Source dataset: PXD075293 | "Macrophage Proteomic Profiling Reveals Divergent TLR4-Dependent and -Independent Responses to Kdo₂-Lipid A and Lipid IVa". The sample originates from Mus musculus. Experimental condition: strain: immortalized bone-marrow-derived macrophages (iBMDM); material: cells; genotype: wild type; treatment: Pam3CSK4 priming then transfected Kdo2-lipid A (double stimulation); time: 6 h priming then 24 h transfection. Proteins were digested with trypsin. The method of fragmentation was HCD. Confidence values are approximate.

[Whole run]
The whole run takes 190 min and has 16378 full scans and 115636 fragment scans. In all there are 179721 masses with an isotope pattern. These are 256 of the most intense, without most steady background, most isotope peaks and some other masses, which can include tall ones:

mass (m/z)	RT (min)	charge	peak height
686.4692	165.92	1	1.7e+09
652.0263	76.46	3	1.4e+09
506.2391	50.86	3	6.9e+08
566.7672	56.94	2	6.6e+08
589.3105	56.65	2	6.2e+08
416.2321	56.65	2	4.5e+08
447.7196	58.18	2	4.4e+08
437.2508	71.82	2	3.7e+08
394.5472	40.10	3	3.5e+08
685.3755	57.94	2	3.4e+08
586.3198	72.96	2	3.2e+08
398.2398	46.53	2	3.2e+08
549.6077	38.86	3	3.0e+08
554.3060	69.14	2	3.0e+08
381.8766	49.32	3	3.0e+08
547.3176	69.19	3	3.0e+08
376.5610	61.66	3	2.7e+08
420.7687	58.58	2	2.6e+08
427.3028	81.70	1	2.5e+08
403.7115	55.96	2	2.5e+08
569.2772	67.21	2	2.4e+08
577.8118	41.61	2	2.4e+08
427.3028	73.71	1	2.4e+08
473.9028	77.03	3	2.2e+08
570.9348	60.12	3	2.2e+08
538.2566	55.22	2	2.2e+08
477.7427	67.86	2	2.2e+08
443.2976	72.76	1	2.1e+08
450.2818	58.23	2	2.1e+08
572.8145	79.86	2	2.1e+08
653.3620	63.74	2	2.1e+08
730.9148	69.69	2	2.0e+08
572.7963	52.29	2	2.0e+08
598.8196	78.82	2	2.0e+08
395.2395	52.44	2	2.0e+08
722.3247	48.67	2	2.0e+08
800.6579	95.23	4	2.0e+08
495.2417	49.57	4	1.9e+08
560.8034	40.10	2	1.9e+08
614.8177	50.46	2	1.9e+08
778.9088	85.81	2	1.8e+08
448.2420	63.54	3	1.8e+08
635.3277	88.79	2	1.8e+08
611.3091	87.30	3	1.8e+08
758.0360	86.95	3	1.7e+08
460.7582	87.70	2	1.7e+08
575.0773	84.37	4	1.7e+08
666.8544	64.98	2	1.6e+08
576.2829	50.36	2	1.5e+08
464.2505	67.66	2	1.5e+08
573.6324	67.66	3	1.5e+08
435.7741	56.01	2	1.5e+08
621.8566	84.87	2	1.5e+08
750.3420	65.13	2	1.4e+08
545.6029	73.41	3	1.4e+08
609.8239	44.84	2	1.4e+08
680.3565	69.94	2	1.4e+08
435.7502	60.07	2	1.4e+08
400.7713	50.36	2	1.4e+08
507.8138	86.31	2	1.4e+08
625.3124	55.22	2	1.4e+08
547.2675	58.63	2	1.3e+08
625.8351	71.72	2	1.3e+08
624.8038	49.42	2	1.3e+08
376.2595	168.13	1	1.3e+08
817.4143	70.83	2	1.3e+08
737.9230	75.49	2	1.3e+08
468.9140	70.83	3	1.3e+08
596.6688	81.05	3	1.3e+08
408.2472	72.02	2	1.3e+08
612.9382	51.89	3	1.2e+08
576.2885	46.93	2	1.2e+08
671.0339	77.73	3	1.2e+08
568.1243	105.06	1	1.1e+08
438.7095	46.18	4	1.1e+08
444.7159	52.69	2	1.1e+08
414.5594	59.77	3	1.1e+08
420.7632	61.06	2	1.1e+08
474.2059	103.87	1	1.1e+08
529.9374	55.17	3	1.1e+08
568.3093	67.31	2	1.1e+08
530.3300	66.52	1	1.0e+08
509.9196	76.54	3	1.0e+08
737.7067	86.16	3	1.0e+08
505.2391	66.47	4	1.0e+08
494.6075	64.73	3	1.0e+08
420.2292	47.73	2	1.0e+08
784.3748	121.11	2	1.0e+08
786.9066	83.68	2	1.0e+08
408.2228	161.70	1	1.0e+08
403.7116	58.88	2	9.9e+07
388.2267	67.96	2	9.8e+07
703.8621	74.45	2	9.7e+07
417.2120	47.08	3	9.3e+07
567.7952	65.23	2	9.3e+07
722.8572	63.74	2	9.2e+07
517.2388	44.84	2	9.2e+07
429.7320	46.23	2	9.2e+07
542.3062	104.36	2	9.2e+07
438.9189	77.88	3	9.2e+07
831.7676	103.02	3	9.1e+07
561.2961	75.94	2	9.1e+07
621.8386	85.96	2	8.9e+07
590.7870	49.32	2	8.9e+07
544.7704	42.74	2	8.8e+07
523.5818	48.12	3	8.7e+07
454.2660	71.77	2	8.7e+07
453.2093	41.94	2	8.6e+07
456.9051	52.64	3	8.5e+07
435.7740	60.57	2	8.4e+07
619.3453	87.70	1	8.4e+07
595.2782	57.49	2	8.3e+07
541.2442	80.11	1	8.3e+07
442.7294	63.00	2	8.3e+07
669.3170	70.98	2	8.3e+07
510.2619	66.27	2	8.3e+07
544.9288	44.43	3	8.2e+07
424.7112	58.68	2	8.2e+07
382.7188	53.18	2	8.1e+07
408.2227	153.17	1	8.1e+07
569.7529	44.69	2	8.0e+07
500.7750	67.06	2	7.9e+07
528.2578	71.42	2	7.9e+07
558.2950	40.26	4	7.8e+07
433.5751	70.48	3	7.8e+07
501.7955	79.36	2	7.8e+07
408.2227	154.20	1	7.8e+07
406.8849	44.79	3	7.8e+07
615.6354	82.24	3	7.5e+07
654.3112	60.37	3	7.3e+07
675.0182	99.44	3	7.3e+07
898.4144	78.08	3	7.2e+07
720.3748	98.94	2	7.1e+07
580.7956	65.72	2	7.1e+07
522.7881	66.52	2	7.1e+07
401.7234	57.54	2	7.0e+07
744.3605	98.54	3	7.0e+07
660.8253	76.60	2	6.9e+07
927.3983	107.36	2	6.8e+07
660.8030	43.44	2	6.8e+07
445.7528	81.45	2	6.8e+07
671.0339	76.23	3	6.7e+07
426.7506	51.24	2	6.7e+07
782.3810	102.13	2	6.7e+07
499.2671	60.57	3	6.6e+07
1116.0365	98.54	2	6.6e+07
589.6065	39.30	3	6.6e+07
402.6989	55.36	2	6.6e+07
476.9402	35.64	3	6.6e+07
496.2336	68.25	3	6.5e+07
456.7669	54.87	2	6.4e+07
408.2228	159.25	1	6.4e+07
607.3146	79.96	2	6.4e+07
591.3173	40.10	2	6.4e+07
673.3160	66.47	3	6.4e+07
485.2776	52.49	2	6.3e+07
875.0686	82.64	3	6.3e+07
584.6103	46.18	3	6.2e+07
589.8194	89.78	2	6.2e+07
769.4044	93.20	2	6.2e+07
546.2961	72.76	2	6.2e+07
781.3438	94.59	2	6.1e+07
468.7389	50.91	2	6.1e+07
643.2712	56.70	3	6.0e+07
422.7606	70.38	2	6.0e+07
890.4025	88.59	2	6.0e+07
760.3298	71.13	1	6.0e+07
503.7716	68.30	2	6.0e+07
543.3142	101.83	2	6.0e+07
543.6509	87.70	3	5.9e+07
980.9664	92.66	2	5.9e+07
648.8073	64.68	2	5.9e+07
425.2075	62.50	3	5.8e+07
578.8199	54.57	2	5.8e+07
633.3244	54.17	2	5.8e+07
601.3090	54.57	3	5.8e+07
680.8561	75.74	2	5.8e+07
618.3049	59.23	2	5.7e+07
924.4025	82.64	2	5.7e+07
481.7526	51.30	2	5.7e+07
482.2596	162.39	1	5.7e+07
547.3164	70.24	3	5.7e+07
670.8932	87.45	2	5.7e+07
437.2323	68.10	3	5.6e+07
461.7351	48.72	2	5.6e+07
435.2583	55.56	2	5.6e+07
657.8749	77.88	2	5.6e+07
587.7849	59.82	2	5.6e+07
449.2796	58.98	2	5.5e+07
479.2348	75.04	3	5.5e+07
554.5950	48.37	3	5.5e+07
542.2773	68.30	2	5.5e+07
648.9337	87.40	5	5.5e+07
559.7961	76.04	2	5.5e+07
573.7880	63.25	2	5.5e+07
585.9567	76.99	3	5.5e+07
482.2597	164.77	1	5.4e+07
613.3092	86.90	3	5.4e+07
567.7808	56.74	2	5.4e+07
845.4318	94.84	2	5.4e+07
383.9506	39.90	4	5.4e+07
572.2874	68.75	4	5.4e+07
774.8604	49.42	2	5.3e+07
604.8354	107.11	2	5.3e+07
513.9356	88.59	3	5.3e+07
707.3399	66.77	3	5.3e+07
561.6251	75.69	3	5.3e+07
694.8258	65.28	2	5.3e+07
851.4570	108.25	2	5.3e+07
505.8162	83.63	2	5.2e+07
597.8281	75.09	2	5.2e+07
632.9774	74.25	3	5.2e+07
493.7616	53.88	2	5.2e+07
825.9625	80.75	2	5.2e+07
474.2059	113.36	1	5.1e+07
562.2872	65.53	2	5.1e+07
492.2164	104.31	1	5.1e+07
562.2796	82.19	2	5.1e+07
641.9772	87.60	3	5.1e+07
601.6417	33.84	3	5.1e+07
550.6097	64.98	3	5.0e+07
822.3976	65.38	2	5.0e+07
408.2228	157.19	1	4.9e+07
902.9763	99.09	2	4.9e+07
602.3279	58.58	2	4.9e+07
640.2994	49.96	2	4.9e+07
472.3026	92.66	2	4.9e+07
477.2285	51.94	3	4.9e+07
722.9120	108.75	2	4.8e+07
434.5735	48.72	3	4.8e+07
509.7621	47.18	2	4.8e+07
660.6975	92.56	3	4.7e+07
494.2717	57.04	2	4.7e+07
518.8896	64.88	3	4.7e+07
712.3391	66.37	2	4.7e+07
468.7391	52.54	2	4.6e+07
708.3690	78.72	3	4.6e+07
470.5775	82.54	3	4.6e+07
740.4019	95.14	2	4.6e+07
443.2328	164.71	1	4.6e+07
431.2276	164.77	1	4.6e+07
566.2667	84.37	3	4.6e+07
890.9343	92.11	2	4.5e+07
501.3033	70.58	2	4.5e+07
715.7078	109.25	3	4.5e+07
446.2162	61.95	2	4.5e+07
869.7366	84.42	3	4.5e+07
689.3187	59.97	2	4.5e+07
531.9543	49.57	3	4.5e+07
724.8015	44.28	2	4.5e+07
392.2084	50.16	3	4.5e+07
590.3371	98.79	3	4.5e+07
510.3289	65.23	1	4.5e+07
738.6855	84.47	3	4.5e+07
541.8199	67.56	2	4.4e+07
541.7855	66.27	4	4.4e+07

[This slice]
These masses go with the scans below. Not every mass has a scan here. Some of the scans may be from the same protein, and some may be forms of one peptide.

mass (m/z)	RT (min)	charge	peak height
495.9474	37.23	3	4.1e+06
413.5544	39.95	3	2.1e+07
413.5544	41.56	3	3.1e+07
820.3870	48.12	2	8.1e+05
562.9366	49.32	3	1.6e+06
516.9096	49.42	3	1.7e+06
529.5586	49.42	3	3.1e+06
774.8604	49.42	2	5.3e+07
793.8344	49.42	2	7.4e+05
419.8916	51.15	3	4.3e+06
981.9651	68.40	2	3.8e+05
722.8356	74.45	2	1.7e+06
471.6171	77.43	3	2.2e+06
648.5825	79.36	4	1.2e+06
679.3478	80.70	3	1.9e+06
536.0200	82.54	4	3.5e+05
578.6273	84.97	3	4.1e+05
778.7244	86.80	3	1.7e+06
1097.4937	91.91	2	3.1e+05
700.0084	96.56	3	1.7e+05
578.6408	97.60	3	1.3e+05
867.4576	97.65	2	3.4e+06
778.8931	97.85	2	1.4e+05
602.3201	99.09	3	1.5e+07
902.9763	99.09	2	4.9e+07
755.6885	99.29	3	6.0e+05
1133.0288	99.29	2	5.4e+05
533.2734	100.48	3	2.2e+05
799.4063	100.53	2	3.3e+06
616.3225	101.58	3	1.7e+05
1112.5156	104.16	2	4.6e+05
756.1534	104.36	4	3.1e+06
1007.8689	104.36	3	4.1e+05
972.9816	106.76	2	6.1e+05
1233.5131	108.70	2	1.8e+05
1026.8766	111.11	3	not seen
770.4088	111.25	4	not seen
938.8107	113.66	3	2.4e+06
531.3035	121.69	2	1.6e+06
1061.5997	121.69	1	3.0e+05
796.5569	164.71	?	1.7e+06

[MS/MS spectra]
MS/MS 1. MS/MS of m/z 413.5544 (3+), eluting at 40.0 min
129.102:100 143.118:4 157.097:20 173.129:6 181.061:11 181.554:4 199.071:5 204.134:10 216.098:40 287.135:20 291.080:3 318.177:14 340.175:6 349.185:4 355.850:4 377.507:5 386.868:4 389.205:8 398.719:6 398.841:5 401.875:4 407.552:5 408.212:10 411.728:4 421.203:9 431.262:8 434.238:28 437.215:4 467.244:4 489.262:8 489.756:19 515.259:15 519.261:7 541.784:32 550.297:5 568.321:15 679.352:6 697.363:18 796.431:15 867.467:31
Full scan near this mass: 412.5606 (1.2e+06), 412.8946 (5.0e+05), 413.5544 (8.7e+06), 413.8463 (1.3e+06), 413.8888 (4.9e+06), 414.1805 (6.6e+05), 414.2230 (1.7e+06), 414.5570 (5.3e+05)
Candidate peptides: none found

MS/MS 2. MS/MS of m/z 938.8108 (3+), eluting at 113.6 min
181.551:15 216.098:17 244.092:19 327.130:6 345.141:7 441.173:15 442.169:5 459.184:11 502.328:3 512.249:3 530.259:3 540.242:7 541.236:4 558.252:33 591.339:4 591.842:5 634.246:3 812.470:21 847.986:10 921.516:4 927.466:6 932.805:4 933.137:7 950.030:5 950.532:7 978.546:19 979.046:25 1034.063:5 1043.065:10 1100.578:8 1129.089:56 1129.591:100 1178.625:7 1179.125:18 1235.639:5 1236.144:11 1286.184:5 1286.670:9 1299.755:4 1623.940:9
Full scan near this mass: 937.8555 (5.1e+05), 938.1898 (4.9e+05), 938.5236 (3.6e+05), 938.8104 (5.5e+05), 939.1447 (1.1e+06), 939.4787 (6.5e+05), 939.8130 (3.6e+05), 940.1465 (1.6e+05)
Candidate peptides: {"[+57.0215]-DATNVGDEGGFAPNILENKEALELLK": "55%", "D[+57.0215]ATNVGDEGGFAPNILENKEALELLK": "15%"}
Fragment assignments (top candidate):
* 502.33 = y4
* 1299.76 = y11
* 1623.94 = y14
* 812.47 = y14²⁺
* 847.99 = y15²⁺
* 921.52 = y16²⁺
* 950.03 = y17²⁺
* 978.55 = y18²⁺
* 1043.07 = y19²⁺
* 1100.58 = y20²⁺
* 1129.09 = y21²⁺
* 1178.63 = y22²⁺
* 1235.64 = y23²⁺
* 1286.18 = y24²⁺
* 244.09 = b2
* 345.14 = b3
* 459.18 = b4
* 558.25 = b5
* 1034.06 = y19-H2O²⁺
* 327.13 = b3-H2O
* 441.17 = b4-H2O
* 540.24 = b5-H2O
* 216.10 = a2
* 530.26 = a5
* 932.81 = p-H2O³⁺
* 933.14 = p-NH3³⁺
* 950.53 = y17²⁺ 13C
* 979.05 = y18²⁺ 13C
* 1129.59 = y21²⁺ 13C
* 1179.13 = y22²⁺ 13C
* 1236.14 = y23²⁺ 13C

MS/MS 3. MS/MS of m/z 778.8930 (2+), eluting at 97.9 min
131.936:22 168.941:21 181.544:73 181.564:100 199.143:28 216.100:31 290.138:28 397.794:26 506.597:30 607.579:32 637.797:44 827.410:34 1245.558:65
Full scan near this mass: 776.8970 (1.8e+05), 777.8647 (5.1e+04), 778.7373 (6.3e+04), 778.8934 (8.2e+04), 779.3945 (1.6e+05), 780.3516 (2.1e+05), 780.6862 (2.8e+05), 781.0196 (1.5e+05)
Candidate peptides: {"VVIGMDVAASEFYR": "60%"}
Fragment assignments:
* 1245.56 = y11
* 199.14 = b2

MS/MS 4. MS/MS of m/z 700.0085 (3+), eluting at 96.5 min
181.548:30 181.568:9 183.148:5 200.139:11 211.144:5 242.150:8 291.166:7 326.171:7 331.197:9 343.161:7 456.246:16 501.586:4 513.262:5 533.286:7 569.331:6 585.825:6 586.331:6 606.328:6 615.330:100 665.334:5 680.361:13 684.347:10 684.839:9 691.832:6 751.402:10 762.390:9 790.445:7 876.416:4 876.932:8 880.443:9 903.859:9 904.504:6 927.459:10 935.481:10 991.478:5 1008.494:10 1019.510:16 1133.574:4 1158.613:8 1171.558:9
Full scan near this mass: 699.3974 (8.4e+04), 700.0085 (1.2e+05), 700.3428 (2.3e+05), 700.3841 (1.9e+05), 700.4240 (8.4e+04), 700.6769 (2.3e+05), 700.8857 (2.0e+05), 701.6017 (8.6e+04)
Candidate peptides: {"GIVDQSQQAYQEAFEISK[+57.0215]": "25%", "GIVDQSQQAYQEAFE[+57.0215]ISK": "10%"}
Fragment assignments (top candidate):
* 291.17 = y2
* 533.29 = y4
* 680.36 = y5
* 751.40 = y6
* 880.44 = y7
* 1008.49 = y8
* 1171.56 = y9
* 513.26 = b5
* 927.46 = b9
* 991.48 = y8-NH3

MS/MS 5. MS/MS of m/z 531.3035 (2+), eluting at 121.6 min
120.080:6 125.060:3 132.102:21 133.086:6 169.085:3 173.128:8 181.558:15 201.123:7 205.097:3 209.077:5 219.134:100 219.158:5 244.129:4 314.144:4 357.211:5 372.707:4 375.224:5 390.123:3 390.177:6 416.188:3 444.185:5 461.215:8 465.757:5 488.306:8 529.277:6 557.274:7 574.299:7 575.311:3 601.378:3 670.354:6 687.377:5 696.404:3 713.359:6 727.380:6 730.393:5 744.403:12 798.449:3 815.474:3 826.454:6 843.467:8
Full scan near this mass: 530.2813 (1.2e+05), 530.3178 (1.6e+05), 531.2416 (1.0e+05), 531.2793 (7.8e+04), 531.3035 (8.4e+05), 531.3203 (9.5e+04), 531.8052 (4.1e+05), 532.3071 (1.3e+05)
Candidate peptides: {"FGANAILGVSL": "99%"}
Fragment assignments:
* 132.10 = y1
* 219.13 = y2
* 375.22 = y4
* 488.31 = y5
* 205.10 = b2
* 390.18 = b4
* 461.22 = b5
* 574.30 = b6
* 687.38 = b7
* 744.40 = b8
* 843.47 = b9
* 201.12 = y2-H2O
* 357.21 = y4-H2O
* 444.19 = b5-NH3
* 557.27 = b6-NH3
* 670.35 = b7-NH3
* 727.38 = b8-NH3
* 826.45 = b9-NH3
* 815.47 = a9
* 244.13 = internal GVS
* 314.14 = internal GANA
* 120.08 = immonium F

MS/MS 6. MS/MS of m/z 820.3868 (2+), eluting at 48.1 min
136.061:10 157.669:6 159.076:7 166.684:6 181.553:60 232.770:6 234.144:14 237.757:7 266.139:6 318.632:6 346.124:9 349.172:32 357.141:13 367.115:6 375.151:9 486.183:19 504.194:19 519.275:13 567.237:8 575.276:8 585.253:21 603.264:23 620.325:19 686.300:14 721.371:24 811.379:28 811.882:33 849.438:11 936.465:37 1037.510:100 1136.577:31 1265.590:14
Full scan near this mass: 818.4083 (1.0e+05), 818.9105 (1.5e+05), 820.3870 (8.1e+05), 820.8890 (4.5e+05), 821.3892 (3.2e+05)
Candidate peptides: {"TGSEEVTSQTTGIDSK": "99%"}
Fragment assignments:
* 234.14 = y2
* 349.17 = y3
* 519.28 = y5
* 620.33 = y6
* 721.37 = y7
* 849.44 = y8
* 936.47 = y9
* 1037.51 = y10
* 1136.58 = y11
* 159.08 = b2
* 375.15 = b4
* 504.19 = b5
* 603.26 = b6
* 357.14 = b4-H2O
* 486.18 = b5-H2O
* 585.25 = b6-H2O
* 686.30 = b7-H2O
* 811.38 = p-H2O²⁺
* 811.88 = p-NH3²⁺
* 346.12 = internal SEE

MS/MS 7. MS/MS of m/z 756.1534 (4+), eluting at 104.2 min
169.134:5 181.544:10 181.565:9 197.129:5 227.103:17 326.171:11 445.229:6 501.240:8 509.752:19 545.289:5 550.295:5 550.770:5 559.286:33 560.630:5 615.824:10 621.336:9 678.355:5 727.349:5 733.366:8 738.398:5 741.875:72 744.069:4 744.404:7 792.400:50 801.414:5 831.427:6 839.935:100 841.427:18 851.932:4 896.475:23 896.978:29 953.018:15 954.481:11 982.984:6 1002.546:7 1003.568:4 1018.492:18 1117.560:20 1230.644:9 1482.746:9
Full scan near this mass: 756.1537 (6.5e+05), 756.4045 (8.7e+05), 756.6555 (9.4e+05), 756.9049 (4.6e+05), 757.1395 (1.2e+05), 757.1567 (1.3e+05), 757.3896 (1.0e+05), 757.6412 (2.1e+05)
Candidate peptides: {"HIADLAGNPEVILPVPAFNVINGGSHAGNK": "90%"}
Fragment assignments:
* 727.35 = y8
* 954.48 = y10
* 1482.75 = y15
* 741.88 = y15²⁺
* 839.94 = y17²⁺
* 896.48 = y18²⁺
* 953.02 = y19²⁺
* 1002.55 = y20²⁺
* 744.07 = y22³⁺
* 550.30 = b5
* 621.34 = b6
* 678.36 = b7
* 792.40 = b8
* 445.23 = b9²⁺
* 1018.49 = b10
* 509.75 = b10²⁺
* 1117.56 = b11
* 559.29 = b11²⁺
* 1230.64 = b12
* 615.82 = b12²⁺
* 733.37 = y15-NH3²⁺
* 831.43 = y17-NH3²⁺
* 501.24 = b10-NH3²⁺
* 550.77 = b11-NH3²⁺
* 169.13 = internal PV-CO
* 197.13 = internal PV
* 227.10 = internal PE
* 326.17 = internal PEV
* 744.40 = y22³⁺ 13C
* 896.98 = y18²⁺ 13C

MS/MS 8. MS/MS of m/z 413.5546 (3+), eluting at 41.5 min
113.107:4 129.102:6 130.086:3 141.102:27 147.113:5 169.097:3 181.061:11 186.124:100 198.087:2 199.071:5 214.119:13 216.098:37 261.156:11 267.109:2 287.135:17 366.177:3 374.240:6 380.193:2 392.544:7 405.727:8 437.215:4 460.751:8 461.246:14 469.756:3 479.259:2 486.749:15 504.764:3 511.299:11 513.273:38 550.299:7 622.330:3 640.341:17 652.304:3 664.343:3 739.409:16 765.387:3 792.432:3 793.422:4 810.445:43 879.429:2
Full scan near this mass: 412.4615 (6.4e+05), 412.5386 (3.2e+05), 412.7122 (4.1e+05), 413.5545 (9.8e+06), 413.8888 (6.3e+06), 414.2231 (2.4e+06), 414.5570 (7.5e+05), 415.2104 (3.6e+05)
Candidate peptides: {"[+57.0215]-GVSQAVEHINK": "70%"}
Fragment assignments:
* 147.11 = y1
* 261.16 = y2
* 374.24 = y3
* 511.30 = y4
* 640.34 = y5
* 739.41 = y6
* 810.45 = y7
* 405.73 = y7²⁺
* 469.76 = y8²⁺
* 513.27 = y9²⁺
* 214.12 = b2
* 129.10 = y1-H2O
* 130.09 = y1-NH3
* 622.33 = y5-H2O
* 792.43 = y7-H2O
* 793.42 = y7-NH3
* 460.75 = y8-H2O²⁺
* 461.25 = y8-NH3²⁺
* 504.76 = y9-NH3²⁺
* 186.12 = a2
* 198.09 = internal SQ-H2O
* 216.10 = internal SQ
* 267.11 = internal EH
* 287.14 = internal SQA
* 366.18 = internal VEH
* 380.19 = internal EHI
* 437.22 = internal AVEH
* 479.26 = internal VEHI

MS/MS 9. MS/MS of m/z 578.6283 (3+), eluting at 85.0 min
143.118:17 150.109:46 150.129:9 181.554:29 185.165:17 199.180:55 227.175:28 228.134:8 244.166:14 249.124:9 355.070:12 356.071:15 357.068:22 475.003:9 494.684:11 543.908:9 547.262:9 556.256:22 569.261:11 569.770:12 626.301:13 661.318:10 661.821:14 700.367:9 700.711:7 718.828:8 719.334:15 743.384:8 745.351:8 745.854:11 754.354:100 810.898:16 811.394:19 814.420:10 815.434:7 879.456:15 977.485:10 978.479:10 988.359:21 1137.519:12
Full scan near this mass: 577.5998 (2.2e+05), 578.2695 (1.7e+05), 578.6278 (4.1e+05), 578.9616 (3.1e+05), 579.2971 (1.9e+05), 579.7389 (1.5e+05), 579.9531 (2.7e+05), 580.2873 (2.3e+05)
Candidate peptides: {"ILADALC[+57.0215]YAHTFNPK": "99%"}
Fragment assignments:
* 244.17 = y2
* 743.38 = y6
* 814.42 = y7
* 977.49 = y8
* 1137.52 = y9
* 569.26 = y9²⁺
* 661.32 = y11²⁺
* 718.83 = y12²⁺
* 754.35 = y13²⁺
* 810.90 = y14²⁺
* 227.18 = b2
* 745.85 = b13²⁺
* 745.35 = y13-H2O²⁺
* 199.18 = a2
* 249.12 = internal TF
* 661.82 = y11²⁺ 13C
* 811.39 = y14²⁺ 13C

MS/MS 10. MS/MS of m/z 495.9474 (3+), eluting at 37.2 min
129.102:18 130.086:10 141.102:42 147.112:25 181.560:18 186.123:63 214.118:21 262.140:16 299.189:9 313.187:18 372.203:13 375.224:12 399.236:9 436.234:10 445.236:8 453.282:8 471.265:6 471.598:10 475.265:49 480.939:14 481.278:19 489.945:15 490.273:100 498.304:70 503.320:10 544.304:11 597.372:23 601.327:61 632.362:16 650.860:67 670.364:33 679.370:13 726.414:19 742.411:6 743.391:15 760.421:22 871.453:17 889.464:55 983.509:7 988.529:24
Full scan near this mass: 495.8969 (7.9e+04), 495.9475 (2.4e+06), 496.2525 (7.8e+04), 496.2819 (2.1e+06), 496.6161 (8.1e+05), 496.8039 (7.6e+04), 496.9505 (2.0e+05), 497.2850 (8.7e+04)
Candidate peptides: {"[+57.0215]-KVNVVEQEKIDK": "55%", "K[+57.0215]VNVVEQEKIDK": "35%"}
Fragment assignments (top candidate):
* 147.11 = y1
* 262.14 = y2
* 375.22 = y3
* 503.32 = y4
* 632.36 = y5
* 760.42 = y6
* 889.46 = y7
* 445.24 = y7²⁺
* 988.53 = y8
* 544.30 = y9²⁺
* 601.33 = y10²⁺
* 650.86 = y11²⁺
* 186.12 = b1
* 399.24 = b3
* 498.30 = b4
* 597.37 = b5
* 299.19 = b5²⁺
* 726.41 = b6
* 983.51 = b8
* 670.36 = b11²⁺
* 129.10 = y1-H2O
* 130.09 = y1-NH3
* 742.41 = y6-H2O
* 743.39 = y6-NH3
* 372.20 = y6-NH3²⁺
* 871.45 = y7-H2O
* 436.23 = y7-H2O²⁺
* 481.28 = b4-NH3
* 489.95 = p-H2O³⁺
* 490.27 = p-NH3³⁺
* 214.12 = internal VN
* 313.19 = internal VNV

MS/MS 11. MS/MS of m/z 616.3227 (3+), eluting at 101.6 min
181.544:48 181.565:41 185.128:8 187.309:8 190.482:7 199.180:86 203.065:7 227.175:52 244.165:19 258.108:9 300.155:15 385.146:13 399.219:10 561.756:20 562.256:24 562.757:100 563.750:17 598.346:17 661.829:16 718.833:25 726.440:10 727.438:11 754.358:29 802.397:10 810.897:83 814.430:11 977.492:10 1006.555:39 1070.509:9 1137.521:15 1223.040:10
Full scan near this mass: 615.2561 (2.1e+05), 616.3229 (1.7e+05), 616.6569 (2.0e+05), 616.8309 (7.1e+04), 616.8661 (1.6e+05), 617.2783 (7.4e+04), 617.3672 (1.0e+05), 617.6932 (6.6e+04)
Relative to scan 9, this peptide measures about 113.08 Da heavier. Recurring here: scan 9's b2, y2, y7, y8, y9, y12²⁺, y13²⁺ and y14²⁺. Shifted by that mass, divided by the ion's charge: scan 9's b13²⁺ to 802.40 (b14²⁺ here).
Candidate peptides: {"LILADALC[+57.0215]YAHTFNPK": "90%"}
Fragment assignments:
* 244.17 = y2
* 814.43 = y7
* 977.49 = y8
* 1137.52 = y9
* 718.83 = y12²⁺
* 754.36 = y13²⁺
* 810.90 = y14²⁺
* 227.18 = b2
* 802.40 = b14²⁺
* 199.18 = a2
* 185.13 = internal LA
* 258.11 = internal ADA
* 300.16 = internal LAD

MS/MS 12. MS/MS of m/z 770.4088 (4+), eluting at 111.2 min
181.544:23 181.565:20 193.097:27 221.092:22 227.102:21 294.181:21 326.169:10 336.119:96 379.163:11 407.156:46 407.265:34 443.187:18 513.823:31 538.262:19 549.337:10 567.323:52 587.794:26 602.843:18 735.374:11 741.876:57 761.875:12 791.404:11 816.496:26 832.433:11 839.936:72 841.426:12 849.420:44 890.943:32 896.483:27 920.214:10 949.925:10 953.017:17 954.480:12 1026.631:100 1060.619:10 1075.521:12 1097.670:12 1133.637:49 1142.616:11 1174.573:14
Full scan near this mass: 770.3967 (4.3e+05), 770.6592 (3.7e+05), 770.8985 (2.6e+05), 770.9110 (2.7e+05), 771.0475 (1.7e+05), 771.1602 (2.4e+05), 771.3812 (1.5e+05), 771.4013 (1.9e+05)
Candidate peptides: {"H[+57.0215]IADLAGNPEVILPVPAFNVINGGSHAGNK": "20%", "HIAD[+57.0215]LAGNPEVILPVPAFNVINGGSHAGNK": "10%"}
Fragment assignments (top candidate):
* 954.48 = y10
* 741.88 = y15²⁺
* 791.40 = y16²⁺
* 839.94 = y17²⁺
* 896.48 = y18²⁺
* 953.02 = y19²⁺
* 735.37 = b7
* 849.42 = b8
* 1075.52 = b10
* 538.26 = b10²⁺
* 1174.57 = b11
* 587.79 = b11²⁺
* 294.18 = internal PVP
* 326.17 = internal PEV
* 407.27 = internal LPVP

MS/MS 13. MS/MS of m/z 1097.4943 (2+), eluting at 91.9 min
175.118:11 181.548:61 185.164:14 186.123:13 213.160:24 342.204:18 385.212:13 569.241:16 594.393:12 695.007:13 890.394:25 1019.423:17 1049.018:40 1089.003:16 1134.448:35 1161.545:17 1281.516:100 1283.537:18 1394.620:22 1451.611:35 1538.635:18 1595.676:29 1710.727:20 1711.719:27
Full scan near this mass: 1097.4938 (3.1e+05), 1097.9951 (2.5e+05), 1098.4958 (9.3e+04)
Candidate peptides: {"VLEAADGSGIFDEDEDDLQR": "99%"}
Fragment assignments:
* 175.12 = y1
* 890.39 = y7
* 1019.42 = y8
* 1134.45 = y9
* 1281.52 = y10
* 1394.62 = y11
* 1451.61 = y12
* 1538.64 = y13
* 1595.68 = y14
* 1710.73 = y15
* 213.16 = b2
* 342.20 = b3
* 185.16 = a2
* 1711.72 = y15 13C

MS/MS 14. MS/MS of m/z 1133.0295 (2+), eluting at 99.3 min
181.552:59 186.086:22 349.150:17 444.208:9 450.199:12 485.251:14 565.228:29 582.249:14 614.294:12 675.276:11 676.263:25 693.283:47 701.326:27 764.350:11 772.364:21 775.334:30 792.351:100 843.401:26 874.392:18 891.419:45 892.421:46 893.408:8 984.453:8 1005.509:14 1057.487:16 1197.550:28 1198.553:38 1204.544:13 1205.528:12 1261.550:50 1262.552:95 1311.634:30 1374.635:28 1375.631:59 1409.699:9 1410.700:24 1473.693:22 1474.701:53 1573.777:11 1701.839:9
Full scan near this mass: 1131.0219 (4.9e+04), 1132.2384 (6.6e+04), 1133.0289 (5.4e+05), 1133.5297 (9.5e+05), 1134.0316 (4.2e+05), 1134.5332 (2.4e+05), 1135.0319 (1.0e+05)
Candidate peptides: {"[+57.0215]-AGYTDQVVIGM[+15.9949]DVAASEFYR": "65%"}
Fragment assignments:
* 485.25 = y3
* 614.29 = y4
* 701.33 = y5
* 772.36 = y6
* 843.40 = y7
* 1057.49 = y9
* 1261.55 = y11
* 1374.64 = y12
* 1473.69 = y13
* 186.09 = b2
* 349.15 = b3
* 450.20 = b4
* 565.23 = b5
* 693.28 = b6
* 792.35 = b7
* 891.42 = b8
* 1197.55 = y11-CH4SO
* 1409.70 = y13-CH4SO
* 675.28 = b6-H2O
* 676.26 = b6-NH3
* 775.33 = b7-NH3
* 874.39 = b8-NH3
* 444.21 = internal TDQV
* 892.42 = b8 13C
* 1198.55 = y11-CH4SO 13C

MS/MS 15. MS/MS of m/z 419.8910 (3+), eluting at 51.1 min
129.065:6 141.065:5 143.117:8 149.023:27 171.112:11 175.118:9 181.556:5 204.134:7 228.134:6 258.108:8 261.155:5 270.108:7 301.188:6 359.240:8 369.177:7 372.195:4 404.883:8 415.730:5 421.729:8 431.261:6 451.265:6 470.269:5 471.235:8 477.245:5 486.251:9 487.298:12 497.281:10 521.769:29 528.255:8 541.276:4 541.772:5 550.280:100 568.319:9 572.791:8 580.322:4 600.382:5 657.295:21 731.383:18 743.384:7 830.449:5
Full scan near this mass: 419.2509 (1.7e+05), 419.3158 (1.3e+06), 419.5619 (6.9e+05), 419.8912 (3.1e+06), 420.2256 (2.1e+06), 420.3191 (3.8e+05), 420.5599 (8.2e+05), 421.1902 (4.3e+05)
Candidate peptides: {"IGAEVYHNLKN": "55%"}
Fragment assignments:
* 261.16 = y2
* 572.79 = y10²⁺
* 171.11 = b2
* 470.27 = b5
* 143.12 = a2

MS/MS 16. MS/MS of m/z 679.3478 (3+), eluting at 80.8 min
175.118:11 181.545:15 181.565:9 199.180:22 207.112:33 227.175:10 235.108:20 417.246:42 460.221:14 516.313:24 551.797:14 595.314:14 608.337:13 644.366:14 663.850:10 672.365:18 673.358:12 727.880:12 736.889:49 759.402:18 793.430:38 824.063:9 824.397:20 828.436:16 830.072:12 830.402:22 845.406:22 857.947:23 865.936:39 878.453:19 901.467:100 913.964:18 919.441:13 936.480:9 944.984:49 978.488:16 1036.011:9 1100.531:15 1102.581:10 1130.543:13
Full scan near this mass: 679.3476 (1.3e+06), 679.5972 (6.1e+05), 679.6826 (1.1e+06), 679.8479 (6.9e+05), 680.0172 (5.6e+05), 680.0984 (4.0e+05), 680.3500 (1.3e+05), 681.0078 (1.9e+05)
Candidate peptides: {"FSSELEQIELQNSIKDR": "99%"}
Fragment assignments:
* 175.12 = y1
* 1102.58 = y9
* 551.80 = y9²⁺
* 608.34 = y10²⁺
* 672.37 = y11²⁺
* 736.89 = y12²⁺
* 793.43 = y13²⁺
* 857.95 = y14²⁺
* 901.47 = y15²⁺
* 944.98 = y16²⁺
* 235.11 = b2
* 663.85 = y11-NH3²⁺
* 727.88 = y12-H2O²⁺
* 207.11 = a2

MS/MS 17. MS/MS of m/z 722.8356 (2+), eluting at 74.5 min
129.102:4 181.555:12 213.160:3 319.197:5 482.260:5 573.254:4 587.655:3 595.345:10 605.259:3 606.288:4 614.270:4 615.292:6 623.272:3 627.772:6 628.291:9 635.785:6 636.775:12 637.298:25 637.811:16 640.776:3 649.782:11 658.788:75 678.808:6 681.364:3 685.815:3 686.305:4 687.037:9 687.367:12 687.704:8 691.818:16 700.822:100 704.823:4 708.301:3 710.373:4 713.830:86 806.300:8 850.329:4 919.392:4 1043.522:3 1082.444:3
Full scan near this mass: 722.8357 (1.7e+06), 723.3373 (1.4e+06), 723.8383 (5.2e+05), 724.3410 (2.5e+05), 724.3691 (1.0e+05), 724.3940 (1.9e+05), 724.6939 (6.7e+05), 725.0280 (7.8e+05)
Candidate peptides: {"GNPTVEVDLYTAK, carrying a calcium ion in place of two protons (+37.947 Da) at an undetermined site": "40%"}
Fragment assignments:
* 319.20 = y3
* 482.26 = y4
* 595.35 = y5
* 710.37 = y6
* 637.30 = y11²⁺
* 850.33 = b8
* 129.10 = y1-H2O
* 628.29 = y11-H2O²⁺
* 685.82 = y12-NH3²⁺
* 713.83 = p-H2O²⁺

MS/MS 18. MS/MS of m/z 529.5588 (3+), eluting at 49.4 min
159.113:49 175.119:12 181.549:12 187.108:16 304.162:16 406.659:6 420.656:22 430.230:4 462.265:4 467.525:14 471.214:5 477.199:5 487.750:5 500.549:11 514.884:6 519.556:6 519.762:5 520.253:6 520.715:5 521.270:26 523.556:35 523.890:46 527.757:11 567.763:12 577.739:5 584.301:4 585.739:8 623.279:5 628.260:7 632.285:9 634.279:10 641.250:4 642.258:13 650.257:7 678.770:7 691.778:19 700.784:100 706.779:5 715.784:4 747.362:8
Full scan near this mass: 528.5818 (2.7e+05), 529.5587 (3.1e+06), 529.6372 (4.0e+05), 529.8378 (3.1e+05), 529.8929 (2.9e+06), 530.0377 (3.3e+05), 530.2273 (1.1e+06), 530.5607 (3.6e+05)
Candidate peptides: {"SVTEQGAELSNEER + a calcium ion in place of two protons (+37.947 Da) (site open)": "90%"}
Fragment assignments:
* 175.12 = y1
* 304.16 = y2
* 634.28 = y5
* 747.36 = y6
* 585.74 = y10²⁺
* 650.26 = y11²⁺
* 700.78 = y12²⁺
* 467.53 = y12³⁺
* 500.55 = y13³⁺
* 187.11 = b2
* 641.25 = y11-H2O²⁺
* 691.78 = y12-H2O²⁺
* 159.11 = a2
* 523.56 = p-H2O³⁺
* 523.89 = p-H2O³⁺ 13C

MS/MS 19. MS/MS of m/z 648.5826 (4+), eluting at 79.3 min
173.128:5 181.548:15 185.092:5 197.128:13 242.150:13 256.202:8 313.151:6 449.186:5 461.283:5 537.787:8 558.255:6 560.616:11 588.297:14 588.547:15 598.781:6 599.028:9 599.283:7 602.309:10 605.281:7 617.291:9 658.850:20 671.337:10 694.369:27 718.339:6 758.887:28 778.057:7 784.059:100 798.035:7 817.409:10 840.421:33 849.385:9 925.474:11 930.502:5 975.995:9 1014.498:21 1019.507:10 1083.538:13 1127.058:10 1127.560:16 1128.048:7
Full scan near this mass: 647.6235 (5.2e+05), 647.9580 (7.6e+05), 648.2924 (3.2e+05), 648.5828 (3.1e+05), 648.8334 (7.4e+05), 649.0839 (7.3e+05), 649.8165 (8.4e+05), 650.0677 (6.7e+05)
Candidate peptides: {"AAVPSGASTGIYEALELRDNDK[+57.0215]TR": "65%"}
Fragment assignments:
* 461.28 = y3
* 537.79 = y8²⁺
* 602.31 = y9²⁺
* 658.85 = y10²⁺
* 694.37 = y11²⁺
* 758.89 = y12²⁺
* 840.42 = y13²⁺
* 560.62 = y13³⁺
* 925.47 = y15²⁺
* 976.00 = y16²⁺
* 1019.51 = y17²⁺
* 1083.54 = y19²⁺
* 1127.06 = y20²⁺
* 784.06 = y21³⁺
* 588.30 = y21⁴⁺
* 242.15 = b3
* 185.09 = internal PS
* 197.13 = internal VP
* 313.15 = internal PSGA
* 588.55 = y21⁴⁺ 13C
* 1127.56 = y20²⁺ 13C

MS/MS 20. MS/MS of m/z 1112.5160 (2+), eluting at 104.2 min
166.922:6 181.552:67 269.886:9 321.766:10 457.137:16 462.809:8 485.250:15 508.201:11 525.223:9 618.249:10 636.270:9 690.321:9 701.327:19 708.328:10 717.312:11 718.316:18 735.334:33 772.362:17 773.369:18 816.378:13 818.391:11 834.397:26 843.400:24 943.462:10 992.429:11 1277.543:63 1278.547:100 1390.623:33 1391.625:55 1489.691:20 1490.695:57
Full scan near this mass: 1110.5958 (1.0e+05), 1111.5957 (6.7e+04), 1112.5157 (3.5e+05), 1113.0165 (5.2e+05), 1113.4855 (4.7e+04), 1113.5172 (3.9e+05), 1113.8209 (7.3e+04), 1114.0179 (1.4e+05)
Candidate peptides: {"AGYTDQVVIGM[+31.9898]DVAASEFYR": "40%"}
Fragment assignments:
* 485.25 = y3
* 701.33 = y5
* 772.36 = y6
* 843.40 = y7
* 1277.54 = y11
* 1390.62 = y12
* 1489.69 = y13
* 508.20 = b5
* 636.27 = b6
* 735.33 = b7
* 834.40 = b8
* 618.25 = b6-H2O
* 717.31 = b7-H2O
* 718.32 = b7-NH3
* 816.38 = b8-H2O
* 1391.63 = y12 13C

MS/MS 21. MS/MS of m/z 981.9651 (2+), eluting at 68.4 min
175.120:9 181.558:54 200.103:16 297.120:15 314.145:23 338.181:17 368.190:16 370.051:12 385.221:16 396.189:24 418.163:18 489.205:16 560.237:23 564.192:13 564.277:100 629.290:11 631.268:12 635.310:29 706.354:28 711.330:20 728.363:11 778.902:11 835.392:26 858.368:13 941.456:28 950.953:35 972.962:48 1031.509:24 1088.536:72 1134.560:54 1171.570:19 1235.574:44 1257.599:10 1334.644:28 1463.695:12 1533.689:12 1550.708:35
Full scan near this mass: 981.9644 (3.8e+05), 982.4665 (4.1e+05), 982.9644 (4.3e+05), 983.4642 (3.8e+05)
Candidate peptides: {"QANVSEVM[+15.9949]GPVEAAPEYR": "99%"}
Fragment assignments:
* 175.12 = y1
* 338.18 = y2
* 564.28 = y4
* 635.31 = y5
* 706.35 = y6
* 835.39 = y7
* 1031.51 = y9
* 1088.54 = y10
* 1235.57 = y11
* 1334.64 = y12
* 1463.70 = y13
* 1550.71 = y14
* 200.10 = b2
* 314.15 = b3
* 629.29 = b6
* 728.36 = b7
* 1257.60 = b12
* 1171.57 = y11-CH4SO
* 1533.69 = y14-NH3
* 297.12 = b3-NH3
* 396.19 = b4-NH3
* 711.33 = b7-NH3
* 858.37 = b8-NH3
* 972.96 = p-H2O²⁺

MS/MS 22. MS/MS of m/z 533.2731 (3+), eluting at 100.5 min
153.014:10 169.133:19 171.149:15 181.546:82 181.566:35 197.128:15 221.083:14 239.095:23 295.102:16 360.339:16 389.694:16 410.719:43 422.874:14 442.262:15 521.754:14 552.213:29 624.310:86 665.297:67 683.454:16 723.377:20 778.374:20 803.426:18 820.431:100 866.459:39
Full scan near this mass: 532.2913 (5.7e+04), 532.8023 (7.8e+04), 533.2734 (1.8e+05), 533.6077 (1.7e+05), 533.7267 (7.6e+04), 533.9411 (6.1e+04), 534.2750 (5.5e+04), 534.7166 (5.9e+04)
Candidate peptides: {"QEFM[+15.9949]ILPVGASSFR": "90%"}
Fragment assignments:
* 624.31 = y6
* 723.38 = y7
* 820.43 = y8
* 410.72 = y8²⁺
* 552.21 = b4
* 665.30 = b5
* 778.37 = b6
* 169.13 = internal PV-CO
* 197.13 = internal PV

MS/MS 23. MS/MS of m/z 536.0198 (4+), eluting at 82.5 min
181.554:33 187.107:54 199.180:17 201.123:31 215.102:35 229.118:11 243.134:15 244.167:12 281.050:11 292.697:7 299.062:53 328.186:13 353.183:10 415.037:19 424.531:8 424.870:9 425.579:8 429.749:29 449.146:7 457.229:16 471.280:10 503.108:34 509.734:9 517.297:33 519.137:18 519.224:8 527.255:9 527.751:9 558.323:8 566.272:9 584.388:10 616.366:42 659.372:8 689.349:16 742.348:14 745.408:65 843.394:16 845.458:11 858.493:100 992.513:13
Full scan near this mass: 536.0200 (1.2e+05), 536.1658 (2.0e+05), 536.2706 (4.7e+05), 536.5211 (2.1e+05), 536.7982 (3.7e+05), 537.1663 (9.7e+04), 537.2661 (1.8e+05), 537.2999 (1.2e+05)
Candidate peptides: none found
Some peaks fit a peptide that may have been co-isolated: DVLEVGELAK/2 at m/z 536.80, with b2 215.10, b3 328.19, b4 457.23, y5 517.30, y6 616.37, y7 745.41, y8 858.49

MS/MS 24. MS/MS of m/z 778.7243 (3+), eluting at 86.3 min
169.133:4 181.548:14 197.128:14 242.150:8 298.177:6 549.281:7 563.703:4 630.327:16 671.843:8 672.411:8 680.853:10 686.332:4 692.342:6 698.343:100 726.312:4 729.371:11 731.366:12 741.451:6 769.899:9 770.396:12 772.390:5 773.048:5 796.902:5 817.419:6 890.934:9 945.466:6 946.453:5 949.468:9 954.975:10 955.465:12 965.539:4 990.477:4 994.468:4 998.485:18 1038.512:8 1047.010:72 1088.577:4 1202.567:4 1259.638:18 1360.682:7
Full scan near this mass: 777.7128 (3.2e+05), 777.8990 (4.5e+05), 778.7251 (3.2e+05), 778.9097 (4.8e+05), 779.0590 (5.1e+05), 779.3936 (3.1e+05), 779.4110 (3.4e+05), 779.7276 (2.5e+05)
Candidate peptides: {"AAVPSGASTGIYEALELRDND[+57.0215]K": "15%", "AAVPSGASTGIYEALELRD[+57.0215]NDK": "15%"}
Fragment assignments (top candidate):
* 817.42 = y6
* 946.45 = y7
* 1259.64 = y10
* 630.33 = y10²⁺
* 796.90 = y13²⁺
* 890.93 = y15²⁺
* 954.98 = y17²⁺
* 998.49 = y18²⁺
* 1047.01 = y19²⁺
* 698.34 = y19³⁺
* 731.37 = y20³⁺
* 242.15 = b3
* 686.33 = y5-H2O
* 1038.51 = y19-NH3²⁺
* 773.05 = p-NH3³⁺

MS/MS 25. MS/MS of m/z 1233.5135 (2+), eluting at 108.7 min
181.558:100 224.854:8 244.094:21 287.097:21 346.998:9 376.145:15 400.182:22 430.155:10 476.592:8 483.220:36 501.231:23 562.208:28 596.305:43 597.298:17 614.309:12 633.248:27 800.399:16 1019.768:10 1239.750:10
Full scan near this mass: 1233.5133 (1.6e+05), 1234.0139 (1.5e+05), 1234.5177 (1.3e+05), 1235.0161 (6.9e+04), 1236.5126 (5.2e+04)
Candidate peptides: {"[+57.0215]-DNLTLWTSDTQGDEAEAGEGGEN": "40%"}
Fragment assignments:
* 376.15 = y4
* 562.21 = y6
* 633.25 = y7
* 287.10 = b2
* 400.18 = b3
* 501.23 = b4
* 614.31 = b5
* 800.40 = b6
* 244.09 = y2-H2O
* 483.22 = b4-H2O
* 596.31 = b5-H2O
* 597.30 = b5-NH3
* 430.16 = internal QGDE

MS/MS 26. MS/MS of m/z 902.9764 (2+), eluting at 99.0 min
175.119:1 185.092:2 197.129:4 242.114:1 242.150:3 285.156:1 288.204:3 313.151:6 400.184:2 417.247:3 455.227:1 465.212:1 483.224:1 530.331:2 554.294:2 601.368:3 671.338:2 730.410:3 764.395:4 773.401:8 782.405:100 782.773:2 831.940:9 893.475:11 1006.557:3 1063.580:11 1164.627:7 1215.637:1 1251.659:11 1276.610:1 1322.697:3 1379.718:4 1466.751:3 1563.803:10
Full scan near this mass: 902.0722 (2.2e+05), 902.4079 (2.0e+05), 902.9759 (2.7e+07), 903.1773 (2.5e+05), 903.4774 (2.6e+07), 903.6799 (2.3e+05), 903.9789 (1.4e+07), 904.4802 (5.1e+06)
Candidate peptides: {"AAVPSGASTGIYEALELR": "99%"}
Fragment assignments:
* 175.12 = y1
* 288.20 = y2
* 417.25 = y3
* 530.33 = y4
* 601.37 = y5
* 730.41 = y6
* 893.48 = y7
* 1006.56 = y8
* 1063.58 = y9
* 1164.63 = y10
* 1251.66 = y11
* 1322.70 = y12
* 1379.72 = y13
* 1466.75 = y14
* 1563.80 = y15
* 782.41 = y15²⁺
* 831.94 = y16²⁺
* 242.15 = b3
* 554.29 = b7
* 773.40 = y15-H2O²⁺
* 185.09 = internal PS
* 197.13 = internal VP
* 242.11 = internal PSG
* 313.15 = internal PSGA
* 400.18 = internal PSGAS

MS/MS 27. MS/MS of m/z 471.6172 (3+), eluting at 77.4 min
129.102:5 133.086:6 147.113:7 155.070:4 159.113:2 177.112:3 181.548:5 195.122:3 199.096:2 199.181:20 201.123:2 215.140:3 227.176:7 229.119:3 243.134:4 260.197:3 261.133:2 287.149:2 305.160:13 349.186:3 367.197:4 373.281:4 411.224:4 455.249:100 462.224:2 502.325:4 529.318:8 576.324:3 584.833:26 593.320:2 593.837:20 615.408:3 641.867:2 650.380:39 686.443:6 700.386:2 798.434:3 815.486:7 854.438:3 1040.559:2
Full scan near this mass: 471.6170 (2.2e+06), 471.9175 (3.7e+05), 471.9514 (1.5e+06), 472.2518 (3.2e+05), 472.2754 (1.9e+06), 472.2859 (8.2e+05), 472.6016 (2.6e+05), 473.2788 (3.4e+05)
Candidate peptides: {"ILENKEALELLK": "99%"}
Fragment assignments:
* 147.11 = y1
* 260.20 = y2
* 373.28 = y3
* 502.33 = y4
* 615.41 = y5
* 686.44 = y6
* 815.49 = y7
* 529.32 = y9²⁺
* 593.84 = y10²⁺
* 650.38 = y11²⁺
* 227.18 = b2
* 798.43 = b7
* 1040.56 = b9
* 129.10 = y1-H2O
* 584.83 = y10-H2O²⁺
* 641.87 = y11-NH3²⁺
* 199.18 = a2
* 215.14 = internal LE-CO
* 243.13 = internal LE

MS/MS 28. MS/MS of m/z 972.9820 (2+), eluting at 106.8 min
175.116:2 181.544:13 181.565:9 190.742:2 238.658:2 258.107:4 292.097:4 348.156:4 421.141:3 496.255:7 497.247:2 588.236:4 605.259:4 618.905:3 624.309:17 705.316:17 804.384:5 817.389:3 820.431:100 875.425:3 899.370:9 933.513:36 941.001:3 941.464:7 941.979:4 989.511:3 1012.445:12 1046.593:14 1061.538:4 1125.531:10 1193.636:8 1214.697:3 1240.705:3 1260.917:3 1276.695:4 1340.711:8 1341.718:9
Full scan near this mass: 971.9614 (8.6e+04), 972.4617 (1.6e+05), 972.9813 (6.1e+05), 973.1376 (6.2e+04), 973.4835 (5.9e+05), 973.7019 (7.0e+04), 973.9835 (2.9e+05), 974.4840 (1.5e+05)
Compared with scan 22, this peptide measures about 347.15 Da heavier. Shared peaks include scan 22's y6 and y8. Shifted by that mass: scan 22's b4 to 899.37 (b7 here), b5 to 1012.45 (b8 here), b6 to 1125.53 (b9 here).
Candidate peptides: {"LAM[+31.9898]QEFM[+15.9949]ILPVGASSFR": "90%"}
Fragment assignments:
* 175.12 = y1
* 496.26 = y4
* 624.31 = y6
* 820.43 = y8
* 933.51 = y9
* 1046.59 = y10
* 1193.64 = y11
* 1340.71 = y12
* 348.16 = b3
* 605.26 = b5
* 899.37 = b7
* 1012.45 = b8
* 1125.53 = b9
* 1276.70 = y12-CH4SO
* 588.24 = b5-NH3
* 1061.54 = b9-CH4SO
* 258.11 = internal QE
* 292.10 = internal M[+31.9898]Q
* 421.14 = internal M[+31.9898]QE
* 1341.72 = y12 13C

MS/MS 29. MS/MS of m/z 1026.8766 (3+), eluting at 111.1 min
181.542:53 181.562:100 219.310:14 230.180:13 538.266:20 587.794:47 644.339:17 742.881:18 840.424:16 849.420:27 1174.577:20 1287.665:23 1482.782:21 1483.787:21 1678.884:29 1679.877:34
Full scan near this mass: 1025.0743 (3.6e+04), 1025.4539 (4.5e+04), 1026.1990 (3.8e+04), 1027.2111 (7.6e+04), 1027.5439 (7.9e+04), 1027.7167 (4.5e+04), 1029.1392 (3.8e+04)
Candidate peptides: {"H[+57.0215]IADLAGNPEVILPVPAFNVINGGSHAGNK": "20%", "[+57.0215]-HIADLAGNPEVILPVPAFNVINGGSHAGNK": "5%", "HIAD[+57.0215]LAGNPEVILPVPAFNVINGGSHAGNK": "5%"}
Fragment assignments (top candidate):
* 1678.88 = y17
* 849.42 = b8
* 538.27 = b10²⁺
* 1174.58 = b11
* 587.79 = b11²⁺
* 1287.67 = b12
* 644.34 = b12²⁺
* 1679.88 = y17 13C

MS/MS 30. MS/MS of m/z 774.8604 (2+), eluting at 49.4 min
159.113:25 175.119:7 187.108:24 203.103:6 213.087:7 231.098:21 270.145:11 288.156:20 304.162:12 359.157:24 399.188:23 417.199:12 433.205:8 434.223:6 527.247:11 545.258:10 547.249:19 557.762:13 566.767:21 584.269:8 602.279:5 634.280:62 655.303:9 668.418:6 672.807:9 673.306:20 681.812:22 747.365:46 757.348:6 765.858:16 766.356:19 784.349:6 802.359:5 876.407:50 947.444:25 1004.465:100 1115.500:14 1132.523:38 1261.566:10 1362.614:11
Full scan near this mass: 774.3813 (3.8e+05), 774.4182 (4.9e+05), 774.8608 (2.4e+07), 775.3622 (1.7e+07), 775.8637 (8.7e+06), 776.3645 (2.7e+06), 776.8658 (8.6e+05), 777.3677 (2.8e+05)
Compared with scan 18, this peptide measures about 37.95 Da lighter. Shared peaks include that scan's b2, y1, y2, y5 and y6. Moved by the same mass, divided by the ion's charge: scan 18's y10²⁺ to 566.77, y12²⁺ to 681.81.
Candidate peptides: {"SVTEQGAELSNEER": "99%"}
Fragment assignments:
* 175.12 = y1
* 304.16 = y2
* 433.21 = y3
* 547.25 = y4
* 634.28 = y5
* 747.37 = y6
* 876.41 = y7
* 947.44 = y8
* 1004.47 = y9
* 1132.52 = y10
* 566.77 = y10²⁺
* 1261.57 = y11
* 1362.61 = y12
* 681.81 = y12²⁺
* 187.11 = b2
* 288.16 = b3
* 417.20 = b4
* 545.26 = b5
* 602.28 = b6
* 802.36 = b8
* 1115.50 = y10-NH3
* 557.76 = y10-H2O²⁺
* 672.81 = y12-H2O²⁺
* 270.15 = b3-H2O
* 399.19 = b4-H2O
* 527.25 = b5-H2O
* 584.27 = b6-H2O
* 655.30 = b7-H2O
* 784.35 = b8-H2O
* 159.11 = a2
* 765.86 = p-H2O²⁺
* 766.36 = p-NH3²⁺
* 203.10 = internal TE-CO
* 213.09 = internal TE-H2O
* 231.10 = internal TE
* 359.16 = internal TEQ

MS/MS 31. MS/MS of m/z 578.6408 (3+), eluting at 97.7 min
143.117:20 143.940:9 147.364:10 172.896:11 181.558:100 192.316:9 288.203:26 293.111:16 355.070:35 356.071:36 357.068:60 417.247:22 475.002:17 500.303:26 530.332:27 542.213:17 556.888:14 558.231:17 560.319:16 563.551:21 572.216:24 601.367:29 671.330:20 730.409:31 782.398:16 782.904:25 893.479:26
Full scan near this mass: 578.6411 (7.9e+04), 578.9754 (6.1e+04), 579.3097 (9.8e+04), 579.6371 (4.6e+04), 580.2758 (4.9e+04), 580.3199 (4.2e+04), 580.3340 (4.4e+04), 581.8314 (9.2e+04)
Against scan 26, this peptide measures about 71.04 Da lighter. Shared peaks include scan 26's y2, y3, y4, y5, y6, y7 and y15²⁺.
Candidate peptides: {"AVPSGASTGIYEALELR": "99%"}
Fragment assignments:
* 288.20 = y2
* 417.25 = y3
* 530.33 = y4
* 601.37 = y5
* 730.41 = y6
* 893.48 = y7
* 782.40 = y15²⁺
* 671.33 = b8
* 143.12 = a2
* 782.90 = y15²⁺ 13C

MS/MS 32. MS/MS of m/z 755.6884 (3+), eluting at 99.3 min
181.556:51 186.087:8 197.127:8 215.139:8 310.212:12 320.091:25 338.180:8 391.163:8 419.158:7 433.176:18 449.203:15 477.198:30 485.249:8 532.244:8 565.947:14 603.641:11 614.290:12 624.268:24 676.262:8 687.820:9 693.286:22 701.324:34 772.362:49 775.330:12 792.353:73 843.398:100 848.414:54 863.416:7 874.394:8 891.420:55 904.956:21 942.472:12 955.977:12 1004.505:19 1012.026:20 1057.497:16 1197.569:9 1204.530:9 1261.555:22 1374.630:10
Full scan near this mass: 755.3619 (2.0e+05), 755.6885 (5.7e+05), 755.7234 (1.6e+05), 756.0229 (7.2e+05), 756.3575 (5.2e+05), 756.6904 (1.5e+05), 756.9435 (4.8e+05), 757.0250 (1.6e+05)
Candidate peptides: {"[+57.0215]-AGYTDQVVIGM[+15.9949]DVAASEFYR": "45%", "AGYTD[+57.0215]QVVIGM[+15.9949]DVAASEFYR": "10%"}
Fragment assignments (top candidate):
* 338.18 = y2
* 485.25 = y3
* 614.29 = y4
* 701.32 = y5
* 772.36 = y6
* 843.40 = y7
* 942.47 = y8
* 1057.50 = y9
* 1204.53 = y10
* 1261.56 = y11
* 1374.63 = y12
* 687.82 = y12²⁺
* 186.09 = b2
* 693.29 = b6
* 792.35 = b7
* 891.42 = b8
* 1004.51 = b9
* 676.26 = b6-NH3
* 775.33 = b7-NH3
* 874.39 = b8-NH3
* 320.09 = internal GM[+15.9949]D
* 419.16 = internal GM[+15.9949]DV
* 433.18 = internal IGM[+15.9949]D

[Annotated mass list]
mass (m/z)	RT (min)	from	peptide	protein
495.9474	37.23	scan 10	[+57.0215]-KVNVVEQEKIDK (site uncertain)	Eno1
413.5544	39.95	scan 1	unassigned	-
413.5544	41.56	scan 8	[+57.0215]-GVSQAVEHINK (uncertain)	Eno1, if the peptide is right
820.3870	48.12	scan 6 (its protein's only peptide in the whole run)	TGSEEVTSQTTGIDSK	Uncharacterized protein (Q9D927) (rests on one peptide)
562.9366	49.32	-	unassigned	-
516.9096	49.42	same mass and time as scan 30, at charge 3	SVTEQGAELSNEER	Ywhaz
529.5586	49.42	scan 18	SVTEQGAELSNEER + a calcium ion in place of two protons (+37.947 Da) (site open)	Ywhaz
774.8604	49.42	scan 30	SVTEQGAELSNEER	Ywhaz
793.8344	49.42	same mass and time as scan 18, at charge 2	SVTEQGAELSNEER, carrying a calcium ion in place of two protons (+37.947 Da) at an undetermined site	Ywhaz
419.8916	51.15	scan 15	IGAEVYHNLKN (uncertain)	Eno1, if the peptide is right
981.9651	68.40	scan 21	QANVSEVM[+15.9949]GPVEAAPEYR	Prpf31
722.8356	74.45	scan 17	GNPTVEVDLYTAK with a calcium ion in place of two protons (+37.947 Da); the site is not settled (only a guess)	Eno1 (or a close relative), if the peptide is right
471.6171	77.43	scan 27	ILENKEALELLK	Eno1
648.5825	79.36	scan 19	AAVPSGASTGIYEALELRDNDK[+57.0215]TR (uncertain)	Eno1, if the peptide is right
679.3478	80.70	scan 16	FSSELEQIELQNSIKDR	Tma16
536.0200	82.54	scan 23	unassigned	-
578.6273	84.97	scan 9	ILADALC[+57.0215]YAHTFNPK	Lap3
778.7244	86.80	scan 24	AAVPSGASTGIYEALELRDND[+57.0215]K (only a guess)	Eno1, if the peptide is right
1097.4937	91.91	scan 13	VLEAADGSGIFDEDEDDLQR	Atxn3
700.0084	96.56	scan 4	GIVDQSQQAYQEAFEISK[+57.0215] (only a guess)	Ywhaz, if the peptide is right
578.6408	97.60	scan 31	AVPSGASTGIYEALELR	Eno1 (or a close relative)
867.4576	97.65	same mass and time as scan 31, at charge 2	AVPSGASTGIYEALELR	Eno1 (or a close relative)
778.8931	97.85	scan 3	VVIGMDVAASEFYR (uncertain)	Eno1 (or a close relative), if the peptide is right
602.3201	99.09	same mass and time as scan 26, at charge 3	AAVPSGASTGIYEALELR	Eno1 (or a close relative)
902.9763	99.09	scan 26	AAVPSGASTGIYEALELR	Eno1 (or a close relative)
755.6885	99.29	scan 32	[+57.0215]-AGYTDQVVIGM[+15.9949]DVAASEFYR (only a guess)	Eno1, if the peptide is right
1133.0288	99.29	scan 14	[+57.0215]-AGYTDQVVIGM[+15.9949]DVAASEFYR (uncertain)	Eno1, if the peptide is right
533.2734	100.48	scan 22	QEFM[+15.9949]ILPVGASSFR	Eno1
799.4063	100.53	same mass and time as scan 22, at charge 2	QEFM[+15.9949]ILPVGASSFR	Eno1
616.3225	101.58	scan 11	LILADALC[+57.0215]YAHTFNPK	Lap3
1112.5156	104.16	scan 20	AGYTDQVVIGM[+31.9898]DVAASEFYR (only a guess)	Eno1, if the peptide is right
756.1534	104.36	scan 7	HIADLAGNPEVILPVPAFNVINGGSHAGNK	Eno1
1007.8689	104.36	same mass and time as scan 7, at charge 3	HIADLAGNPEVILPVPAFNVINGGSHAGNK	Eno1
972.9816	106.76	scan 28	LAM[+31.9898]QEFM[+15.9949]ILPVGASSFR	Eno1
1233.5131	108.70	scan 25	[+57.0215]-DNLTLWTSDTQGDEAEAGEGGEN (only a guess)	Ywhaz, if the peptide is right
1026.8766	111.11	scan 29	H[+57.0215]IADLAGNPEVILPVPAFNVINGGSHAGNK (only a guess)	Eno1, if the peptide is right
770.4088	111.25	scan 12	H[+57.0215]IADLAGNPEVILPVPAFNVINGGSHAGNK (only a guess)	Eno1, if the peptide is right
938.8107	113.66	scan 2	[+57.0215]-DATNVGDEGGFAPNILENKEALELLK (uncertain)	Eno1, if the peptide is right
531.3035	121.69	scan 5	FGANAILGVSL	Eno1 (or a close relative)
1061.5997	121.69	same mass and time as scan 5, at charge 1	FGANAILGVSL	Eno1 (or a close relative)
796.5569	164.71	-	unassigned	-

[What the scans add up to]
- Scans 5, 7, 10, 22, 26, 27, 28 and 31: 8 peptides of Alpha-enolase (Eno1, P17182). These scans cover residues 33-50, 81-92, 106-116, 133-179 and 217-228 of its 434 residues. 3 of the peptides could also come from a close relative. Scans 2, 3, 8, 12, 14, 15, 17, 19, 20, 24, 29 and 32 may belong here too.
- Scans 9 and 11: 2 peptides of Cytosol aminopeptidase (Lap3, Q9CPY7). These scans cover residues 369-384 of its 519 residues.